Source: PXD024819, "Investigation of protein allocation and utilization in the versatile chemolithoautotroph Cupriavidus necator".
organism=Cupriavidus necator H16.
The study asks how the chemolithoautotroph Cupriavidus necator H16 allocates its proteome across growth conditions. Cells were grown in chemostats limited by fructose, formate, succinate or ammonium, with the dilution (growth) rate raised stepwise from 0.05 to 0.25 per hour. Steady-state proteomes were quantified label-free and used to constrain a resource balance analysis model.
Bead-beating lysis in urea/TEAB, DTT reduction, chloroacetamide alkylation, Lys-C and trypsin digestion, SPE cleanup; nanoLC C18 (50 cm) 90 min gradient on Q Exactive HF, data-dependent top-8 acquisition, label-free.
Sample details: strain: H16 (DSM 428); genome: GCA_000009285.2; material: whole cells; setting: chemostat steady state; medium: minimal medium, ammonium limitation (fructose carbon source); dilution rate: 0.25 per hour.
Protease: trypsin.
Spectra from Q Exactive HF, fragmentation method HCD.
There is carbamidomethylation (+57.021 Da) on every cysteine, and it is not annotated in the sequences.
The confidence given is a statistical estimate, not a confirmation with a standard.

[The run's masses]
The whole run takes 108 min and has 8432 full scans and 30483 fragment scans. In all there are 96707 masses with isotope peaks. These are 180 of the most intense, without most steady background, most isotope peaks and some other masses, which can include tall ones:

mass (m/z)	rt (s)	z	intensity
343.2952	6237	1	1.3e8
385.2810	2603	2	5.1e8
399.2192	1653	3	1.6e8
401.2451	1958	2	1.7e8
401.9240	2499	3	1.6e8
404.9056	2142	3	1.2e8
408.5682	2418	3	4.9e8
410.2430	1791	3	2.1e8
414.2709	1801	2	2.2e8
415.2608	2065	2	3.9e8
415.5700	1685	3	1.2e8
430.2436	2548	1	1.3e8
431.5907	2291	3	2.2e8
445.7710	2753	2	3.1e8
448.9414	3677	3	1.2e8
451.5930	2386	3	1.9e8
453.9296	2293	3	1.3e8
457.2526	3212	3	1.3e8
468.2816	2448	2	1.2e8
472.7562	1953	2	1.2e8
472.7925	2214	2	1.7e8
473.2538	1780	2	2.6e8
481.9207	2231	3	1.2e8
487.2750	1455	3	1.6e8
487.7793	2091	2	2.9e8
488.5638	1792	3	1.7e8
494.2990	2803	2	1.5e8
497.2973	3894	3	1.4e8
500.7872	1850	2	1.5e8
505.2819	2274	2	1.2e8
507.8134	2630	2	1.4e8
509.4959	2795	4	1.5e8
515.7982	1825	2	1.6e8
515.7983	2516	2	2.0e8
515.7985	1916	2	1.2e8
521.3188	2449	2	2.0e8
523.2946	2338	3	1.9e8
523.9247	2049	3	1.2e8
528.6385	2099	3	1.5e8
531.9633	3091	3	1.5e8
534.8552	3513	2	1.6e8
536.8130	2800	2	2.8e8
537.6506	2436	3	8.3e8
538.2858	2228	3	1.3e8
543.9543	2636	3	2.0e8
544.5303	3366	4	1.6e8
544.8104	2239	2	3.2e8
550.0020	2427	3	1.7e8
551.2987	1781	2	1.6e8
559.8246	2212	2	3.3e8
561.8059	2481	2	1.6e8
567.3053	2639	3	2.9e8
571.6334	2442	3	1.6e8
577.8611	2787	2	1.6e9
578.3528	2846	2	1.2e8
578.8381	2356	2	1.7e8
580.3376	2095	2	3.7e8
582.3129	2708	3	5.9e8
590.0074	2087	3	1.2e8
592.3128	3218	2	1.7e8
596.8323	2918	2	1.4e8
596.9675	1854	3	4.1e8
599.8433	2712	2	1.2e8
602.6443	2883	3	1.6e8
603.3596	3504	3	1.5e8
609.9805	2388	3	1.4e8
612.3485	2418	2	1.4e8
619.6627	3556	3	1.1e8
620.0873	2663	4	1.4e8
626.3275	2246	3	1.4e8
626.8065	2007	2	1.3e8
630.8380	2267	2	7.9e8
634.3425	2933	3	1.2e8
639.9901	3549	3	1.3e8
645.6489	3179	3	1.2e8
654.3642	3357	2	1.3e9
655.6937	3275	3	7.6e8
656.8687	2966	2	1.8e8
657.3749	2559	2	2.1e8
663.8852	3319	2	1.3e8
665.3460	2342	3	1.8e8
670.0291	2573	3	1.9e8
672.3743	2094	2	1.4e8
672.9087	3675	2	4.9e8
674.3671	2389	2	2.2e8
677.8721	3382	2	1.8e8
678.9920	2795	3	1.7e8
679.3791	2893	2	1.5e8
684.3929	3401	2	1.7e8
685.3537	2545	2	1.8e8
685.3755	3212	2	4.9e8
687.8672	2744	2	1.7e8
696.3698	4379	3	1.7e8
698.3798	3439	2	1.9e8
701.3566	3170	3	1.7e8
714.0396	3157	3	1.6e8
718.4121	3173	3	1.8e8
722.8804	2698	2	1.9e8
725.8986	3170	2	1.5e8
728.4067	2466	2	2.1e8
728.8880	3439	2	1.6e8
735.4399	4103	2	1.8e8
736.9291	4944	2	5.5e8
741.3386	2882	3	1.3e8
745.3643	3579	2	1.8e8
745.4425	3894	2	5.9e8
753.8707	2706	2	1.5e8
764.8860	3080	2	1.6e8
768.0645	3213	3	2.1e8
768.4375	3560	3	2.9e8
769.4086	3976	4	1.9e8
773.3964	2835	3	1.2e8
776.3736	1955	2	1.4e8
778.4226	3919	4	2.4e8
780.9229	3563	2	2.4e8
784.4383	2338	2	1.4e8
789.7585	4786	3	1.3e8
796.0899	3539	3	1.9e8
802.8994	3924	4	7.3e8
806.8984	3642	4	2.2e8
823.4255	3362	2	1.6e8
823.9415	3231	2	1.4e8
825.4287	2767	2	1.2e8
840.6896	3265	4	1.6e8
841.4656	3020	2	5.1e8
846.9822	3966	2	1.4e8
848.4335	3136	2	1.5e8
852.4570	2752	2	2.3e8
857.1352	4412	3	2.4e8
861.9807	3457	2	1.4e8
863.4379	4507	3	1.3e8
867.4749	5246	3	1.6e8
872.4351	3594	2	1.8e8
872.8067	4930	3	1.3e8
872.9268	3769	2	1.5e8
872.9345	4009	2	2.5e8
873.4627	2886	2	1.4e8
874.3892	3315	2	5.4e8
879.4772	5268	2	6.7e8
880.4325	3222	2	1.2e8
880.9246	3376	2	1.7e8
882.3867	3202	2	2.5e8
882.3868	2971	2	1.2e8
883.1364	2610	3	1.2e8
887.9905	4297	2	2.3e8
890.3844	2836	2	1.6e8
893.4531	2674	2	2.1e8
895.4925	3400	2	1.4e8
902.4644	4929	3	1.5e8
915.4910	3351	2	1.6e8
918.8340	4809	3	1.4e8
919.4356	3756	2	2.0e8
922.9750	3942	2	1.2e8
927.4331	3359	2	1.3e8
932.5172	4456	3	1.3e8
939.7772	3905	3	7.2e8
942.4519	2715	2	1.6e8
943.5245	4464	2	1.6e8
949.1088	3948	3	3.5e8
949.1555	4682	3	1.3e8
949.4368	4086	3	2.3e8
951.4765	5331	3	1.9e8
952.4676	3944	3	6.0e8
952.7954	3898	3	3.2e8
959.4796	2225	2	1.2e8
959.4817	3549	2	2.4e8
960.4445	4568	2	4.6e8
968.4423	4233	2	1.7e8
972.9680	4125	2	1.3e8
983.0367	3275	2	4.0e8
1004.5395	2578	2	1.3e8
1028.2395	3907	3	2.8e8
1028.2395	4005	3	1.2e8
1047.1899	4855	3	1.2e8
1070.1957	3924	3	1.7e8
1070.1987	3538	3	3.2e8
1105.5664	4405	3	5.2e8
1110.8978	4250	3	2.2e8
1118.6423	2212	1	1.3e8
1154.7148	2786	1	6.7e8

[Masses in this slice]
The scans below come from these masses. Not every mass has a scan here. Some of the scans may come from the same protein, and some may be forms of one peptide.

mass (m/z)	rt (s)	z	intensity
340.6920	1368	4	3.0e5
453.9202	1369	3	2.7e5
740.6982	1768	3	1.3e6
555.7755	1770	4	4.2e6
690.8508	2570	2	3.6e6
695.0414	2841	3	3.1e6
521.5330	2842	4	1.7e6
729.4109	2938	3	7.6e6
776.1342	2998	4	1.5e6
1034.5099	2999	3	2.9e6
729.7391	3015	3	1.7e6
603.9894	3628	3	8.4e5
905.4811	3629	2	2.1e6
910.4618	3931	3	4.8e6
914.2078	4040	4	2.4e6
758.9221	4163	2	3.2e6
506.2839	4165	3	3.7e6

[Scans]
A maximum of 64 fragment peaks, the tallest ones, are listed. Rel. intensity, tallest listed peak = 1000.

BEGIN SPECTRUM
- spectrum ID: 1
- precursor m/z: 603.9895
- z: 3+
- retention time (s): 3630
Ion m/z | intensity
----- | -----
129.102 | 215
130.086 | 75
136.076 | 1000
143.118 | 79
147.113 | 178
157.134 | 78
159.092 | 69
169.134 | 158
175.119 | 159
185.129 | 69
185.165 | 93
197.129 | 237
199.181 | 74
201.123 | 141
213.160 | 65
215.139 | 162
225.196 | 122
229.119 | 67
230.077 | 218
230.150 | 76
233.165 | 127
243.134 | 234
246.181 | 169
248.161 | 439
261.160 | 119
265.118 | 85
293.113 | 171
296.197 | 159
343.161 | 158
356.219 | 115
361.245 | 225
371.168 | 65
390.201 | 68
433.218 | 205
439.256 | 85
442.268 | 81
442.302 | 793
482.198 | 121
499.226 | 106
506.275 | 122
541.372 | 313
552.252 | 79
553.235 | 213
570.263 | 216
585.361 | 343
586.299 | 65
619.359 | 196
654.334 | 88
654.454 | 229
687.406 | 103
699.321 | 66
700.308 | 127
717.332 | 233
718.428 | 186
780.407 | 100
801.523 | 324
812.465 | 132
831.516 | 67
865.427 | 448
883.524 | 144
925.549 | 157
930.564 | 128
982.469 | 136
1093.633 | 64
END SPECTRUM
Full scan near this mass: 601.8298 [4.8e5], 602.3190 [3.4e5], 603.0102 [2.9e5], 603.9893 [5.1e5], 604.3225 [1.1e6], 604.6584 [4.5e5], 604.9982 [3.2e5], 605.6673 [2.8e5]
Candidate: QQNQAFYEFLVPVVK
Estimated confidence: 0.99
Annotated peaks:
Y immonium	136.076
y4	442.302
y7	801.523
y5	541.372
VP internal	197.129
b6	717.332
y6	654.454
b5	570.263
y1-H2O	129.102
b5-NH3	553.235
y1	147.113
YE internal	293.113
y2	246.181
VPV internal	296.197
VP-CO internal	169.134
y8	930.564
b6-NH3	700.308
FL-CO internal	233.165
b4-NH3	482.198
FL internal	261.160
b4	499.226
LV-CO internal	185.165
YE-CO internal	265.118
b5-H2O	552.252
y1-NH3	130.086
EFL internal	390.201
b6-H2O	699.321
b3	371.168
LV internal	213.160
y9	1093.633

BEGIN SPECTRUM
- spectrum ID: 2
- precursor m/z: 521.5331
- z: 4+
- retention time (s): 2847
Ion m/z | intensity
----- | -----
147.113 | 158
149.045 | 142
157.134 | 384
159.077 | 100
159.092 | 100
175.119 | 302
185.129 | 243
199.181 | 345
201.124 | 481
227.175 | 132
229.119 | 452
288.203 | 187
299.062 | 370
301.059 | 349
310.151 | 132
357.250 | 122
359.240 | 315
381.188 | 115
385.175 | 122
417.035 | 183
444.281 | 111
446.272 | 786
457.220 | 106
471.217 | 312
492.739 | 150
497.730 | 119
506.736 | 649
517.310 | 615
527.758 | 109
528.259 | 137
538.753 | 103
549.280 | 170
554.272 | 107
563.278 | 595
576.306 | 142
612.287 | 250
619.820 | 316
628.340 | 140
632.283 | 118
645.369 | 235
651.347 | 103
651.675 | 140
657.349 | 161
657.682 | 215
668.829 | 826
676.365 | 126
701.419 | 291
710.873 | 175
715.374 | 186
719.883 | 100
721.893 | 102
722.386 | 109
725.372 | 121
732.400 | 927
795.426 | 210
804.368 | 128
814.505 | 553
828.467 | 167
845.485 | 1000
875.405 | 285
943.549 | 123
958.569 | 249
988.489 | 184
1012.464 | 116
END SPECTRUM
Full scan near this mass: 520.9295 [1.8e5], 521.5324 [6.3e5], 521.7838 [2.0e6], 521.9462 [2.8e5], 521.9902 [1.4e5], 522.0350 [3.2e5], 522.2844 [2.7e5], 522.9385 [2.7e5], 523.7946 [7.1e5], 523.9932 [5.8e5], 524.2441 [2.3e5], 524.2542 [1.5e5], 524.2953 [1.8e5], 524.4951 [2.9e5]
Candidate: IATAHFFAEHILSQASALR
Estimated confidence: 0.99
Annotated peaks:
y8	845.485
y7	732.400
y4	446.272
y5	517.310
b10(2+)	563.278
LS internal	201.124
a2	157.134
IL-CO internal	199.181
b11(2+)	619.820
y3	359.240
y1	175.119
y9	958.569
b2	185.129
y6	645.369
y18(3+) iso1	657.682
y14(2+)	795.426
y2	288.203
y7-NH3	715.374
b9	988.489
b13-H2O(2+)	710.873
y18(3+)	657.349
y15(3+)	576.306
y6-NH3	628.340
IL internal	227.175
TAH internal	310.151
b12(2+)	676.365
ATAH internal	381.188
b10-H2O(2+)	554.272
TAHF internal	457.220
y13(2+)	721.893
b13(2+)	719.883
AS internal	159.077

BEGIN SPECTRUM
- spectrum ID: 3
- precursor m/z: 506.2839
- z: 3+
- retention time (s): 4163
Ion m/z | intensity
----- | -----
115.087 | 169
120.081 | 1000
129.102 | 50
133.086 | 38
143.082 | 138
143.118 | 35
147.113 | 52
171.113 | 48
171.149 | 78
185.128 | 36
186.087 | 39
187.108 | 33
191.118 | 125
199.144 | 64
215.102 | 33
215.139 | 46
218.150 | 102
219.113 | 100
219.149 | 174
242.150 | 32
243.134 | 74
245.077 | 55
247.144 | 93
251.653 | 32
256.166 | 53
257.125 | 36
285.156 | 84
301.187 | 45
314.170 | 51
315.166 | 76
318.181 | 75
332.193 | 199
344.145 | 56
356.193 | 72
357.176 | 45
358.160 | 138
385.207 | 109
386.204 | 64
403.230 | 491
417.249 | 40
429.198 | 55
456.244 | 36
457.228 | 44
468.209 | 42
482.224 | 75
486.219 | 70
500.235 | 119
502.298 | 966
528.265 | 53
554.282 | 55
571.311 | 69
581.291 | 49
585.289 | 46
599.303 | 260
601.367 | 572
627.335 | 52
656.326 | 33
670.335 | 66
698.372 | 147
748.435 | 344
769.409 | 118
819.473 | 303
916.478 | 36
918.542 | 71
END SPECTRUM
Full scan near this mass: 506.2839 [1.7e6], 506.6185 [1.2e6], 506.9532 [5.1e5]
Candidate: AALEDVVAFVVANAK
Estimated confidence: 0.99
Annotated peaks:
F immonium	120.081
y5	502.298
y6	601.367
y4	403.230
y7	748.435
y8	819.473
b6	599.303
y3	332.193
FV-CO internal	219.149
a2	115.087
b7	698.372
LED internal	358.160
b2	143.082
AF-CO internal	191.118
b5	500.235
b8	769.409
b4	385.207
y2	218.150
AF internal	219.113
FV internal	247.144
VAN internal	285.156
VV-CO internal	171.149
y3-NH3	315.166
b5-H2O	482.224
VAF internal	318.181
LE internal	243.134
VANA internal	356.193
y9	918.542
a6	571.311
VV internal	199.144
y4-NH3	386.204
EDV internal	344.145
ED internal	245.077
ALED internal	429.198
b3	256.166
y1	147.113
ALE internal	314.170
y1-H2O	129.102
b6-H2O	581.291
VA internal	171.113
LE-CO internal	215.139
y6(2+)	301.187
LEDV internal	457.228
VVAF internal	417.249
AN internal	186.087
b9	916.478
AL internal	185.128
ANA internal	257.125
VA-CO internal	143.118
DV internal	215.102
DV-CO internal	187.108
y5(2+)	251.653

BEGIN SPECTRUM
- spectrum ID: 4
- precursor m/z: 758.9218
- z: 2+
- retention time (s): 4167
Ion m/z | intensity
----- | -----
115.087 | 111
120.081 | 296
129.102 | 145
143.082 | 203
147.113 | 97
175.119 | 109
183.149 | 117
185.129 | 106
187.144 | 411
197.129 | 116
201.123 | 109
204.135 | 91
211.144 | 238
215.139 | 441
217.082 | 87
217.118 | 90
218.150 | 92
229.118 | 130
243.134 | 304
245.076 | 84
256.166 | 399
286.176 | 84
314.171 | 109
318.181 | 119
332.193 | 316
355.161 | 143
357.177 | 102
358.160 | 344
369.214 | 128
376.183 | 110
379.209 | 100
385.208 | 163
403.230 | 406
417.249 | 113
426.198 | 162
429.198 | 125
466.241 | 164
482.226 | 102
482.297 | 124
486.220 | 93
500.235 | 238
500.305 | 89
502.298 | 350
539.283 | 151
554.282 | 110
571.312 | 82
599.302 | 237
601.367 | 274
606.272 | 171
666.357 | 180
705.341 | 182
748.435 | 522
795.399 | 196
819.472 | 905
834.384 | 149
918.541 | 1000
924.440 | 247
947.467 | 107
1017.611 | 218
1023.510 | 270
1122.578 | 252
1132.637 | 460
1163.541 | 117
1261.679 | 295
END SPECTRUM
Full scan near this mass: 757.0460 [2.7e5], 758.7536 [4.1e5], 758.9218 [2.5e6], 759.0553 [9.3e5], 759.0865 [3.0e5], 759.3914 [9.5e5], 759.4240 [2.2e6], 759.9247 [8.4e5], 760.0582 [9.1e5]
Same neutral mass as scan 3, at another charge and at about the same time. Recurring here: scan 3's y2, y3, y4, y5, y6, y7, y8 and y9.
Candidate: AALEDVVAFVVANAK
Estimated confidence: 0.99
Annotated peaks:
y9	918.541
y8	819.472
y7	748.435
y11	1132.637
y4	403.230
b3	256.166
y5	502.298
LED internal	358.160
y3	332.193
LE internal	243.134
F immonium	120.081
y12	1261.679
y6	601.367
b5	500.235
b6	599.302
y10	1017.611
b2	143.082
b4	385.208
y1-H2O	129.102
ALED internal	429.198
VAF internal	318.181
VVAF internal	417.249
a2	115.087
y2-NH3	201.123
ALE internal	314.171
AL internal	185.129
b5-H2O	482.226
y1	147.113
y2	218.150
ED-CO internal	217.082
ED internal	245.076
a6	571.312
Probably mixed in: TLIDLVAESGISELEVTEGDGK (3+, m/z 759.06): y2 204.135, b2 215.139, y4 376.183, y6 606.272, y7 705.341, y8 834.384, y9 947.467, y11 1163.541

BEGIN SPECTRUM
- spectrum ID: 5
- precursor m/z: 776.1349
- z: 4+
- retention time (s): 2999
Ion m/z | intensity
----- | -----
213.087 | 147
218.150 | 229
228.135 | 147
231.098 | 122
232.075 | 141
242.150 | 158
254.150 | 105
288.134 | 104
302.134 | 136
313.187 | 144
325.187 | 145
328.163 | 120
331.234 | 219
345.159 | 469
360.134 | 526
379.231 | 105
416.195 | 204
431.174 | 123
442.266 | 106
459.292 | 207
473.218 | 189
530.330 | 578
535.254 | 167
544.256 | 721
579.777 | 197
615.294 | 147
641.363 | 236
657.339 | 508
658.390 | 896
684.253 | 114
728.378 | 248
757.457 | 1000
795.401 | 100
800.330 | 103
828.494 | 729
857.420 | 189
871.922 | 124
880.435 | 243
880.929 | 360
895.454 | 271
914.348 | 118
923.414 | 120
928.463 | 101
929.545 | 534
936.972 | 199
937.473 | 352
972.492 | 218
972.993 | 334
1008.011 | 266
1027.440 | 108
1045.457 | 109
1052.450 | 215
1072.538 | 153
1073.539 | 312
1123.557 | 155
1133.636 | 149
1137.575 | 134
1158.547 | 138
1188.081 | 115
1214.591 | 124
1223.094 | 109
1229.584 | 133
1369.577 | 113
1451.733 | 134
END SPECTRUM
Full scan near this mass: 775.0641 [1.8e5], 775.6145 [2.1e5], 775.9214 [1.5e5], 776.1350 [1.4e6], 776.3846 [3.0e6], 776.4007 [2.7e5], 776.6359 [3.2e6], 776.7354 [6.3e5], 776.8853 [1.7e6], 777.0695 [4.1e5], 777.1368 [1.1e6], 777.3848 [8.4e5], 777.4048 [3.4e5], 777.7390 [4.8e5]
Candidate: AICAQIAETEAALGNHSCAGFTAVQAQLAK
Estimated confidence: 0.99
Annotated peaks:
y7	757.457
y6	658.390
y8	828.494
b5	544.256
y5	530.330
y9	929.545
CAQ internal	360.134
b6	657.339
b3	345.159
y17(2+) iso1	880.929
y18(2+) iso1	937.473
y19(2+) iso1	972.993
y20(2+)	1008.011
b7	728.378
y17(2+)	880.435
y6-NH3	641.363
y2	218.150
y3	331.234
y19(2+)	972.492
y4	459.292
b4	416.195
y18(2+)	936.972
ICAQ internal	473.218
b8	857.420
QI internal	242.150
y21(2+)	1072.538
y11	1133.636
ET-H2O internal	213.087
VQ internal	228.135
AQI internal	313.187
CA internal	232.075
b11	1158.547
AET internal	302.134
y14	1451.733
b12	1229.584
y17-NH3(2+)	871.922
y24-NH3(2+)	1214.591
AETE internal	431.174
ET internal	231.098
QAQ internal	328.163
y24(2+)	1223.094
y4-NH3	442.266
y7(2+)	379.231
y18-NH3(2+)	928.463

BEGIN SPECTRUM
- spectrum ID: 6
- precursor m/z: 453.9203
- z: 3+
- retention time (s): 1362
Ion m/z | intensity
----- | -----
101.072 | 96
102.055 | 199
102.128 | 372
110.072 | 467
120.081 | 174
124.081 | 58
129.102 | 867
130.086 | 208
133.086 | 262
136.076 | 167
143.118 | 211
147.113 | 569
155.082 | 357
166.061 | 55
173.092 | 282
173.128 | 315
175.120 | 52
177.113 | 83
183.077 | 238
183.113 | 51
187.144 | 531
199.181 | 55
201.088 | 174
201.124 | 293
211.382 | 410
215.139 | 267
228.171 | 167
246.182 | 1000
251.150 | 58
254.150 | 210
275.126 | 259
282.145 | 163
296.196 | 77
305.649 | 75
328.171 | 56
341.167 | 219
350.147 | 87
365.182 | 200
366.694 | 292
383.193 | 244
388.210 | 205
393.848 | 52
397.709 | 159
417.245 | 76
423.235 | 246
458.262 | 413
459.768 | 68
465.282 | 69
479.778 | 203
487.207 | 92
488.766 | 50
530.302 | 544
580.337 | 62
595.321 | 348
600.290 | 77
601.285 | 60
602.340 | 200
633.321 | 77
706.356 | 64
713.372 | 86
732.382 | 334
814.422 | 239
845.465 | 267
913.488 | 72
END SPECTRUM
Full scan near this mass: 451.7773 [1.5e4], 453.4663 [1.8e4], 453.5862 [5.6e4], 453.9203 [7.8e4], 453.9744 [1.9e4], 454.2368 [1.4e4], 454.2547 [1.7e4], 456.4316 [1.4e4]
Candidate: EAVTIIHHPDVK at M+1
Estimated confidence: 0.99
Annotated peaks:
y2	246.182
y1-H2O	129.102
y1	147.113
y9(2+)	530.302
TI-CO internal	187.144
H immonium	110.072
y4	458.262
y5	595.321
y6	732.382
VT-CO internal	173.128
VT internal	201.124
y6(2+)	366.694
a2	173.092
y7	845.465
TI internal	215.139
HH internal	275.126
y7(2+)	423.235
b4-H2O	383.193
b2-H2O	183.077
y1-NH3	130.086
IHH internal	388.210
y8(2+)	479.778
a1	102.055
b2	201.088
y2-H2O	228.171
b3-H2O	282.145
HHPD internal	487.207
HPD internal	350.147
TIIH internal	465.282
IH internal	251.150
VT-H2O internal	183.113

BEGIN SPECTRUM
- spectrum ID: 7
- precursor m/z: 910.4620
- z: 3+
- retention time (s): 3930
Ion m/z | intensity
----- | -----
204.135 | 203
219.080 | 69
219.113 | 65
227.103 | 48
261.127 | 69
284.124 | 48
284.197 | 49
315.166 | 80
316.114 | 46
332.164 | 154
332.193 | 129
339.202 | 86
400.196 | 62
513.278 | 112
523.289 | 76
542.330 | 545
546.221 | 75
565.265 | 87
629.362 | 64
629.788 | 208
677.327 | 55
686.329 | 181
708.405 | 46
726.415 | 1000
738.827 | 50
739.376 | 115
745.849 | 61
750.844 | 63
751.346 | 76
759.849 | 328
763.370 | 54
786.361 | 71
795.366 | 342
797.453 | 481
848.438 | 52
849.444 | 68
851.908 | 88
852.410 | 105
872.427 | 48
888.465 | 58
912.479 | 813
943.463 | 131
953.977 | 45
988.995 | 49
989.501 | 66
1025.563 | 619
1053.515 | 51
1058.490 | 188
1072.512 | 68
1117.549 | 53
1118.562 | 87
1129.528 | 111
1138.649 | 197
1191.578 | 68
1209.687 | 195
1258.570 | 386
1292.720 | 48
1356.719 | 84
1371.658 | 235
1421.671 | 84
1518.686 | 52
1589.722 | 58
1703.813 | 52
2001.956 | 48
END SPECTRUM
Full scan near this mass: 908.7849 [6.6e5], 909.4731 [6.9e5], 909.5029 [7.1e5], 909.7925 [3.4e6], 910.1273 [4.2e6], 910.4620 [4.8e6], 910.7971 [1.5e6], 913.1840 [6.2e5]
Candidate: no reliable match

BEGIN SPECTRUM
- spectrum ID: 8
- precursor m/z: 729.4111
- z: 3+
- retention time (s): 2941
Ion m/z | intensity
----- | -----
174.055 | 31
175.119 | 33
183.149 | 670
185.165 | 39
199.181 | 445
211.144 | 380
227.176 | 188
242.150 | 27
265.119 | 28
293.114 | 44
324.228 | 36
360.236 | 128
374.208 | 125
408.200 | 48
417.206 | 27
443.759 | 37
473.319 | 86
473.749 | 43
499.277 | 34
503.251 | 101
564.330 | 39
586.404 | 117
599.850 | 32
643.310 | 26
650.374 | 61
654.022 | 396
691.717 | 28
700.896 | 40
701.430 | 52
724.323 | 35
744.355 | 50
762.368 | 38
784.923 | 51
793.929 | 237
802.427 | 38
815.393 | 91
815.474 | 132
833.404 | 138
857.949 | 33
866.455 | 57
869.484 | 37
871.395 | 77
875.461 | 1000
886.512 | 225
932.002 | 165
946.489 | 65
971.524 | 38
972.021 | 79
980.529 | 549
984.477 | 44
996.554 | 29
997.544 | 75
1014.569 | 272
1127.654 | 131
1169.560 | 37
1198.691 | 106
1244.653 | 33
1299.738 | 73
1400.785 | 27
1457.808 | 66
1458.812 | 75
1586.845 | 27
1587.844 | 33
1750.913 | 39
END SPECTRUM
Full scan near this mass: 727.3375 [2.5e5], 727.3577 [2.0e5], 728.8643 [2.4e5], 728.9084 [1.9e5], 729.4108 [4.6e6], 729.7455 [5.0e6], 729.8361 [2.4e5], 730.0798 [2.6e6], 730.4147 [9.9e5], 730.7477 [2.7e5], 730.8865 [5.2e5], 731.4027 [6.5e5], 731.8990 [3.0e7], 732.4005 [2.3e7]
Candidate: ILPIYEGTTAIQANDLIGRK
Estimated confidence: 0.99
Annotated peaks:
y16(2+)	875.461
LP-CO internal	183.149
y18(2+)	980.529
a2	199.181
y18(3+)	654.022
LP internal	211.144
y9	1014.569
y15(2+)	793.929
y8	886.512
b2	227.176
y17(2+)	932.002
y7	815.474
y10	1127.654
y3	360.236
PIY internal	374.208
y5	586.404
y11	1198.691
PIYE internal	503.251
y4	473.319
y18-NH3(2+)	972.021
y14 iso1	1458.812
y9-NH3	997.544
y12	1299.738
y14	1457.808
y12(2+)	650.374
y16-H2O(2+)	866.455
y6	701.430
y15-H2O(2+)	784.923
YE internal	293.114
y13(2+)	700.896
y10(2+)	564.330
y18-H2O(2+)	971.524
y8(2+)	443.759
b8-H2O	869.484
b3	324.228
y9-NH3(2+)	499.277
y15 iso1	1587.844
y11(2+)	599.850
y9-H2O	996.554
YE-CO internal	265.119
y19(3+)	691.717
y15	1586.845
IQ internal	242.150
y13	1400.785

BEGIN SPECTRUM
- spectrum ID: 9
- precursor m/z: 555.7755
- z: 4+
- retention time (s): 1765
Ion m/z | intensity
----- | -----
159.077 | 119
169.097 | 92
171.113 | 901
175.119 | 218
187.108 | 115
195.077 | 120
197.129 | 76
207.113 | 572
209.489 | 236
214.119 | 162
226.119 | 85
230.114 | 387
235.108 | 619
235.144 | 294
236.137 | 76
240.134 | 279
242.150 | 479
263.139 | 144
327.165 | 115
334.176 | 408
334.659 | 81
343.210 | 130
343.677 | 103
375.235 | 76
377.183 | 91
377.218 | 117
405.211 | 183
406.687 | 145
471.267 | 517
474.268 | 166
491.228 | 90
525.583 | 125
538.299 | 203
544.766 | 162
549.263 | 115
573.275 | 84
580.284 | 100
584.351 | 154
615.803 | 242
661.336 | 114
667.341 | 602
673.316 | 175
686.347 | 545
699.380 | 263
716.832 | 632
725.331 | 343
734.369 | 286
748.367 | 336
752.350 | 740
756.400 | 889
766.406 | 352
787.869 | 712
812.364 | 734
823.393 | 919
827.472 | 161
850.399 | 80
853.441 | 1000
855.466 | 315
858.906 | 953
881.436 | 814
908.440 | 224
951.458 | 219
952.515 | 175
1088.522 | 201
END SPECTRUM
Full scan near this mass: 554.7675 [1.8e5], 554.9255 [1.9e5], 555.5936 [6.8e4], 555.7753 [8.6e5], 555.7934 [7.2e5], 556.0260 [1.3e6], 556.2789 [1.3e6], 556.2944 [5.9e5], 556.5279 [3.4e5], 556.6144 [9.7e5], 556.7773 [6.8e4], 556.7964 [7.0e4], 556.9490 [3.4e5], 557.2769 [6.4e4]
Candidate: AVAYVAAAASDAAHQHPDEAVR
Estimated confidence: 0.99
Annotated peaks:
y17(2+)	858.906
b2	171.113
y14(2+)	752.350
y15(2+)	787.869
y13(2+)	716.832
AY internal	235.108
AY-CO internal	207.113
y6	686.347
b3	242.150
VAY internal	334.176
AAS internal	230.114
YV-CO internal	235.144
b8-H2O	699.380
y11(2+)	615.803
y18(2+)	908.440
y8	951.458
y1	175.119
y9	1088.522
b4	405.211
y12(2+)	673.316
y4	474.268
y9(2+)	544.766
AAA internal	214.119
YV internal	263.139
y15(3+)	525.583
AS internal	159.077
a4	377.218
y16(3+)	549.263
y6(2+)	343.677
y10(2+)	580.284
y17-NH3(2+)	850.399

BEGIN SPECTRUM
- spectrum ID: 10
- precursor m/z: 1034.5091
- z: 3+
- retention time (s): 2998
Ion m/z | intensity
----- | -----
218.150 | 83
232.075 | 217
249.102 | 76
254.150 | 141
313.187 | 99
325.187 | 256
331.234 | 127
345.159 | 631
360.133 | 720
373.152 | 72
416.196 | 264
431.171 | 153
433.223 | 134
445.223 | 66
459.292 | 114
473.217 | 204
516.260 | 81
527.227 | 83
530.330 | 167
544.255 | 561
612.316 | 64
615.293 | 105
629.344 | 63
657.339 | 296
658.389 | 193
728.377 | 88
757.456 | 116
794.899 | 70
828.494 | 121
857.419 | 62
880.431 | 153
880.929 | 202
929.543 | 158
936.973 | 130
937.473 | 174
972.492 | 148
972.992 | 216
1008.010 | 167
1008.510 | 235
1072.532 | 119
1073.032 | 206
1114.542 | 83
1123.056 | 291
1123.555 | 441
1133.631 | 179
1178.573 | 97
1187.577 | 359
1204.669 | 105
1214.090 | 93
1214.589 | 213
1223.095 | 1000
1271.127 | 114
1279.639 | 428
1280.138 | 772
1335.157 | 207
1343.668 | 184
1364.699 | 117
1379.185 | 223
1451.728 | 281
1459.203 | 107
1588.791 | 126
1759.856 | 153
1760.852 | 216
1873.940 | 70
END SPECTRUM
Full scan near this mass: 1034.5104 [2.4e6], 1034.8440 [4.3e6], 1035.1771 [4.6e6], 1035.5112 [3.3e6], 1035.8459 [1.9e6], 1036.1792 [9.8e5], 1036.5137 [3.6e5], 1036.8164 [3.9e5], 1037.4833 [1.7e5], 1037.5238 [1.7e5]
The same neutral mass as scan 5, at another charge and at about the same time. Shared peaks include scan 5's y11, y14, y17(2+), y18(2+), y19(2+), y20(2+), y21(2+) and y24(2+).
Candidate: AICAQIAETEAALGNHSCAGFTAVQAQLAK
Estimated confidence: 0.99
Annotated peaks:
y24(2+)	1223.095
y25(2+) iso1	1280.138
CAQ internal	360.133
b3	345.159
b5	544.255
y22(2+) iso1	1123.555
y25(2+)	1279.639
y23(2+)	1187.577
b6	657.339
y22(2+)	1123.056
y14	1451.728
b4	416.196
y20(2+) iso1	1008.510
y27(2+)	1379.185
CA internal	232.075
y19(2+) iso1	972.992
y17 iso1	1760.852
y24-NH3(2+)	1214.589
y26-NH3(2+)	1335.157
y21(2+) iso1	1073.032
ICAQ internal	473.217
y17(2+) iso1	880.929
y6	658.389
y26(2+)	1343.668
y11	1133.631
y18(2+) iso1	937.473
y5	530.330
y20(2+)	1008.010
y9	929.543
y17(2+)	880.431
y17	1759.856
y19(2+)	972.492
y18(2+)	936.973
y3	331.234
y15	1588.791
y8	828.494
y21(2+)	1072.532
y13	1364.699
y7	757.456
y25-NH3(2+)	1271.127
y4	459.292
y28(2+)	1459.203
y12	1204.669
AQI internal	313.187
y23-H2O(2+)	1178.573
y24-H2O(2+)	1214.090
b7	728.377
y2	218.150
b5-NH3	527.227
y22-NH3(2+)	1114.542
a5	516.260
y15(2+)	794.899
a6	629.344
b8	857.419

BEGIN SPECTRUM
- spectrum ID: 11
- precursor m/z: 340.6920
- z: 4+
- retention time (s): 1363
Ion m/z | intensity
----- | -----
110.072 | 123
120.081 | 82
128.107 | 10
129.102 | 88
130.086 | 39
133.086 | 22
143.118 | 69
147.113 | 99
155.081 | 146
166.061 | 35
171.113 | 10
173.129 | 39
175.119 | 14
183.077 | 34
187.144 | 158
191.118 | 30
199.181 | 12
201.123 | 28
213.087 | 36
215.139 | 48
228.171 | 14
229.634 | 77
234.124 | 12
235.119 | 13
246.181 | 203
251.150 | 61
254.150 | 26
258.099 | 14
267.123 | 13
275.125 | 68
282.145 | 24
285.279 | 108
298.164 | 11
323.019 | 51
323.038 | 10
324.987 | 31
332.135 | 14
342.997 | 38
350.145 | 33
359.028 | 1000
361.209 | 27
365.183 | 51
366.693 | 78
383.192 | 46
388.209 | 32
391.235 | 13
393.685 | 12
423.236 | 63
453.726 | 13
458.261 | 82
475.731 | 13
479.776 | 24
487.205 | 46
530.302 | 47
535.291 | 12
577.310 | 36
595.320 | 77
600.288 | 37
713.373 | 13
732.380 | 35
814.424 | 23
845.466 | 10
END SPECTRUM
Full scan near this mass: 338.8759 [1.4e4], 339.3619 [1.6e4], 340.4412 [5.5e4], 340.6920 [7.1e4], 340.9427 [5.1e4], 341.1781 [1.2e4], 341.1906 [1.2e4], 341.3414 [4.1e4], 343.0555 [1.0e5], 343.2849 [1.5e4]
Candidate: EAVTIIHHPDVK at M+1
Estimated confidence: 0.99
Annotated peaks:
y2	246.181
H immonium	110.072
y1	147.113
y1-H2O	129.102
y4	458.261
y6(2+)	366.693
y4(2+)	229.634
y5	595.320
y7(2+)	423.236
y9(2+)	530.302
b4-H2O	383.192
HHPD internal	487.205
y1-NH3	130.086
y5-H2O	577.310
y6	732.380
b2-H2O	183.077
HPD internal	350.145
IHH internal	388.209
y3	361.209
y8(2+)	479.776
b3-H2O	282.145
y2-H2O	228.171
y5(2+)	298.164
y7	845.466

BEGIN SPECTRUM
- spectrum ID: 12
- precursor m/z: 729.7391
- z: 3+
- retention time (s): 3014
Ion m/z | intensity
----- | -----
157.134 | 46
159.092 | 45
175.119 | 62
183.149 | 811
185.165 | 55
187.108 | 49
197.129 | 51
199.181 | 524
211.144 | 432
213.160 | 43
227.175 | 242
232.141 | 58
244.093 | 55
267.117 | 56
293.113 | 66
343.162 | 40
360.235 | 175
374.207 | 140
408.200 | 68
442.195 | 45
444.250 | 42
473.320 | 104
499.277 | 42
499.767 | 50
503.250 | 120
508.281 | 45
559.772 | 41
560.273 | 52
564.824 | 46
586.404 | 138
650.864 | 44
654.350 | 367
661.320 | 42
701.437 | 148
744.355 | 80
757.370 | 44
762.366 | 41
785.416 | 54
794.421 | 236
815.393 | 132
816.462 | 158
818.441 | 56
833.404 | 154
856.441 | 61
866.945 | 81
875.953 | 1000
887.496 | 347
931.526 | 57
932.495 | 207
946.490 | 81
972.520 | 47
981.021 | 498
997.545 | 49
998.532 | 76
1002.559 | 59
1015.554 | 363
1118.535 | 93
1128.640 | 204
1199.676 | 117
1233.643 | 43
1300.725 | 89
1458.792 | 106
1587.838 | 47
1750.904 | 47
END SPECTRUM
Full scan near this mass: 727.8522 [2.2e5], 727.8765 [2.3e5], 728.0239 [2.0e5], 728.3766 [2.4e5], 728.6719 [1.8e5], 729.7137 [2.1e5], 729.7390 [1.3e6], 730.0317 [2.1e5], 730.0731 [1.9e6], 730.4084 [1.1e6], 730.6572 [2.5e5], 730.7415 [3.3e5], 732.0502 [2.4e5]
Against scan 8, the neutral mass is about 0.98 Da heavier. Recurring here: scan 8's b2, y3, y4, y5 and y6. Shifted by that mass, divided by the ion's charge: scan 8's y7 to 816.462, y8(2+) to 444.250, y9 to 1015.554, y10 to 1128.640, y10(2+) to 564.824.
Candidate: ILPIYEGTTAIQAN[Deamidated]DLIGRK
Estimated confidence: 0.99
Annotated peaks:
y16(2+)	875.953
LP-CO internal	183.149
a2	199.181
y18(2+)	981.021
LP internal	211.144
y18(3+)	654.350
y9	1015.554
b8	887.496
b2	227.175
y15(2+)	794.421
y17(2+)	932.495
y10	1128.640
y3	360.235
y7	816.462
y6	701.437
PIY internal	374.207
y5	586.404
PIYE internal	503.250
y11	1199.676
y14	1458.792
y4	473.320
b12	1300.725
y16-H2O(2+)	866.945
y9-NH3	998.532
YE internal	293.113
y15-H2O(2+)	785.416
PIYEG internal	560.273
y9-NH3(2+)	499.767
y9-H2O	997.545
y15	1587.838
y16	1750.904
y10(2+)	564.824
y9(2+)	508.281
y12(2+)	650.864
y8(2+)	444.250
PIYEGT internal	661.320
y9-H2O(2+)	499.277

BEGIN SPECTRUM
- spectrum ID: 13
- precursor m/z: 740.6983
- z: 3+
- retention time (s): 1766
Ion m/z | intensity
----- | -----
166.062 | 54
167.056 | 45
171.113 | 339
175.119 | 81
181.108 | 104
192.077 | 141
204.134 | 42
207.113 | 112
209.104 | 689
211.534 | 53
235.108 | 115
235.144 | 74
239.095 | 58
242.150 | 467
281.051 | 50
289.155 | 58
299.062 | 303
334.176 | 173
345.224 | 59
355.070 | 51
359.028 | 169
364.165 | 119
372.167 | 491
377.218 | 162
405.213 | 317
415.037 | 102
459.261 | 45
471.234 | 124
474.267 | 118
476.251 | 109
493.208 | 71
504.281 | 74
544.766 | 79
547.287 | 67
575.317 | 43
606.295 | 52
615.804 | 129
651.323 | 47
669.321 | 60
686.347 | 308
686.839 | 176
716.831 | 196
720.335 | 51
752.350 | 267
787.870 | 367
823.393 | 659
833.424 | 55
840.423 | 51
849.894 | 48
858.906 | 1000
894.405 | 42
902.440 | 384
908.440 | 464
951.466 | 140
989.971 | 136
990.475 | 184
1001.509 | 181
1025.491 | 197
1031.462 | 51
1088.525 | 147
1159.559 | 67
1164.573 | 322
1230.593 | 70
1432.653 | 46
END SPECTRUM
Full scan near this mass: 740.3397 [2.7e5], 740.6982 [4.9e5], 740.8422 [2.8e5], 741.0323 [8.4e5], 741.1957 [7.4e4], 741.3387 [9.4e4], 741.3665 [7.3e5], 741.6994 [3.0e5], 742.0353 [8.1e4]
The same neutral mass as scan 9, in a different charge state and at about the same time. Shared peaks include scan 9's y9, y9(2+), y11(2+), y13(2+), y14(2+), y15(2+), y17(2+) and y18(2+).
Candidate: AVAYVAAAASDAAHQHPDEAVR
Estimated confidence: 0.99
Annotated peaks:
y17(2+)	858.906
AH internal	209.104
b3	242.150
y18(2+)	908.440
y15(2+)	787.870
b2	171.113
b4	405.213
y6	686.347
y14(2+)	752.350
y20(2+)	1025.491
y13(2+)	716.831
y19(2+) iso1	990.475
VAY internal	334.176
a4	377.218
y9	1088.525
y8	951.466
y19(2+)	989.971
y11(2+)	615.804
y4	474.267
AY internal	235.108
AY-CO internal	207.113
AH-CO internal	181.108
y1	175.119
y9(2+)	544.766
b5	504.281
y11	1230.593
y10	1159.559
y6-NH3	669.321
y3	345.224
y17-H2O(2+)	849.894
y13	1432.653
b6	575.317

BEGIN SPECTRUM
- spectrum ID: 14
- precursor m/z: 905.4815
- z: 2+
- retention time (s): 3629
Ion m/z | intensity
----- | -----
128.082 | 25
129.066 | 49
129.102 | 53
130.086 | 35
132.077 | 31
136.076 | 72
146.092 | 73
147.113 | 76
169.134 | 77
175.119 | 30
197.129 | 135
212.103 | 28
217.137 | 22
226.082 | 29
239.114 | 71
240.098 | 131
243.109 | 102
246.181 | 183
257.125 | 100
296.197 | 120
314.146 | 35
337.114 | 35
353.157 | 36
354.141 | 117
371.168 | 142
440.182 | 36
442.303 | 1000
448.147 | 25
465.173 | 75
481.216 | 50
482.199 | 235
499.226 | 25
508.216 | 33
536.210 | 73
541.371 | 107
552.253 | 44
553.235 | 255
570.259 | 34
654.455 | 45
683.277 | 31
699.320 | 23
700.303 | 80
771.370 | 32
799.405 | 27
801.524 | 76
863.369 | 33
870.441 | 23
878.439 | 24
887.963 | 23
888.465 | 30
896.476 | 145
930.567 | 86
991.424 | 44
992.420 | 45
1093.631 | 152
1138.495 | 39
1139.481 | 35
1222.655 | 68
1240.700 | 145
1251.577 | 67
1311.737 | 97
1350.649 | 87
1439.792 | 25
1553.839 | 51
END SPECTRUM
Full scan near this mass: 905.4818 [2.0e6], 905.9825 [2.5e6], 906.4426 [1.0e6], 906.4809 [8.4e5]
The same neutral mass as scan 1, at another charge and at about the same time. Shared peaks include scan 1's y1, y2, y4, y5, y6, y7, y8 and y9.
Candidate: QQNQAFYEFLVPVVK
Estimated confidence: 0.99
Annotated peaks:
y4	442.303
b5-NH3	553.235
b4-NH3	482.199
y2	246.181
y9	1093.631
y10	1240.700
prec-H2O(2+)	896.476
b3	371.168
VP internal	197.129
b2-NH3	240.098
VPV internal	296.197
b3-NH3	354.141
y5	541.371
QN internal	243.109
b2	257.125
y11	1311.737
b11-H2O	1350.649
y8	930.567
b6-NH3	700.303
VP-CO internal	169.134
y7	801.524
y1	147.113
Y immonium	136.076
b2-H2O	239.114
b10-H2O	1251.577
y1-H2O	129.102
y13	1553.839
b4-H2O	481.216
y6	654.455
b8-NH3	992.420
b8-H2O	991.424
b5-H2O	552.253
b9-H2O	1138.495
FYE internal	440.182
b3-H2O	353.157
NQA internal	314.146
b9-NH3	1139.481
y1-NH3	130.086
b5	570.259
b7-NH3	863.369
y12	1439.792
b4	499.226
b6-H2O	699.320

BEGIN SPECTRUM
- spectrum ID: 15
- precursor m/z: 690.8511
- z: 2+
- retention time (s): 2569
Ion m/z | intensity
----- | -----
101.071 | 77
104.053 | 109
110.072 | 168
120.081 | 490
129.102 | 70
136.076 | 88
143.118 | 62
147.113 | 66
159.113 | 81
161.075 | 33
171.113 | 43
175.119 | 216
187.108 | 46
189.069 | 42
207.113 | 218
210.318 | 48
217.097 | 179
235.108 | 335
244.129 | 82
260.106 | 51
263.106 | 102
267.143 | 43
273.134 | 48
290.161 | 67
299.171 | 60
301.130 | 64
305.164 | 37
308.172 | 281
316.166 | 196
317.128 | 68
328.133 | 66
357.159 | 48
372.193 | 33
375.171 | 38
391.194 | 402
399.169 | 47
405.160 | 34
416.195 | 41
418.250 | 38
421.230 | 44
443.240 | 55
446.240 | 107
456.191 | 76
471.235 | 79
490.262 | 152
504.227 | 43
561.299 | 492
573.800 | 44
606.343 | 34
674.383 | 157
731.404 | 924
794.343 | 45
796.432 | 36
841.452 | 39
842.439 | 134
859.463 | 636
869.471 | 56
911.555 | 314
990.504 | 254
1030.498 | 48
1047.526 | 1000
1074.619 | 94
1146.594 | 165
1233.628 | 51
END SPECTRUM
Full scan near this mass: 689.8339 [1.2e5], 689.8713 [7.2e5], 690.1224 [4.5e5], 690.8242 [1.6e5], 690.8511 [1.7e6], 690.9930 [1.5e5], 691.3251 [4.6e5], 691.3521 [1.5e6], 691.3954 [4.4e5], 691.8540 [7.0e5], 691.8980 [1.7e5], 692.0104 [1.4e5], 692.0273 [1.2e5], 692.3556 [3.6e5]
Candidate: FSVGMQGIAVSER
Estimated confidence: 0.99
Annotated peaks:
y10	1047.526
y7	731.404
y8	859.463
y5	561.299
F immonium	120.081
b4	391.194
b2	235.108
b10	990.504
a2	207.113
y1	175.119
b3-H2O	316.166
b2-H2O	217.097
y11	1146.594
y6	674.383
y4	490.262
y8-NH3	842.439
M immonium	104.053
SVG internal	244.129
SV-CO internal	159.113
Q immonium	101.071
GMQ internal	317.128
GI-CO internal	143.118
QGI internal	299.171
MQ internal	260.106
y12	1233.628
y10-NH3	1030.498
SV internal	187.108
y8-H2O(2+)	421.230
y11(2+)	573.800
GI internal	171.113
b5-H2O	504.227
GM internal	189.069
VGMQ internal	416.195
y8-H2O	841.452
SVGM internal	375.171
GM-CO internal	161.075

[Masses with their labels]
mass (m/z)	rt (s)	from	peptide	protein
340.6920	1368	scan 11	EAVTIIHHPDVK at M+1	3-methylmercaptopropionyl-CoA dehydrogenase (Q0KDF8)
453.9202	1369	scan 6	EAVTIIHHPDVK at M+1	3-methylmercaptopropionyl-CoA dehydrogenase (Q0KDF8)
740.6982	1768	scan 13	AVAYVAAAASDAAHQHPDEAVR	3-methylmercaptopropionyl-CoA dehydrogenase (Q0KDF8)
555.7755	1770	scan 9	AVAYVAAAASDAAHQHPDEAVR	3-methylmercaptopropionyl-CoA dehydrogenase (Q0KDF8)
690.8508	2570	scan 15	FSVGMQGIAVSER	3-methylmercaptopropionyl-CoA dehydrogenase (Q0KDF8)
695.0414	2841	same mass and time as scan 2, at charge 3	IATAHFFAEHILSQASALR	3-methylmercaptopropionyl-CoA dehydrogenase (Q0KDF8)
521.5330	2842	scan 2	IATAHFFAEHILSQASALR	3-methylmercaptopropionyl-CoA dehydrogenase (Q0KDF8)
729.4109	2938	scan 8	ILPIYEGTTAIQANDLIGRK	3-methylmercaptopropionyl-CoA dehydrogenase (Q0KDF8)
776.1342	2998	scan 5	AICAQIAETEAALGNHSCAGFTAVQAQLAK	3-methylmercaptopropionyl-CoA dehydrogenase (Q0KDF8)
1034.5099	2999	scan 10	AICAQIAETEAALGNHSCAGFTAVQAQLAK	3-methylmercaptopropionyl-CoA dehydrogenase (Q0KDF8)
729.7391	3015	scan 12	ILPIYEGTTAIQAN[Deamidated]DLIGRK	3-methylmercaptopropionyl-CoA dehydrogenase (Q0KDF8)
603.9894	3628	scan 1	QQNQAFYEFLVPVVK	3-methylmercaptopropionyl-CoA dehydrogenase (Q0KDF8)
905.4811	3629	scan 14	QQNQAFYEFLVPVVK	3-methylmercaptopropionyl-CoA dehydrogenase (Q0KDF8)
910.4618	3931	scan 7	not assigned	-
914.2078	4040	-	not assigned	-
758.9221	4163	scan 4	AALEDVVAFVVANAK	3-methylmercaptopropionyl-CoA dehydrogenase (Q0KDF8)
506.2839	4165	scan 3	AALEDVVAFVVANAK	3-methylmercaptopropionyl-CoA dehydrogenase (Q0KDF8)

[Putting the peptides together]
- Scans 1, 2, 3, 4, 5, 6, 8, 9, 10, 11, 12, 13, 14 and 15: 8 peptides of 3-methylmercaptopropionyl-CoA dehydrogenase (H16_A0816, Q0KDF8). These scans cover residues 298-310, 334-345, 360-396, 434-453, 464-493, 496-510 and 558-576 of its 594 residues.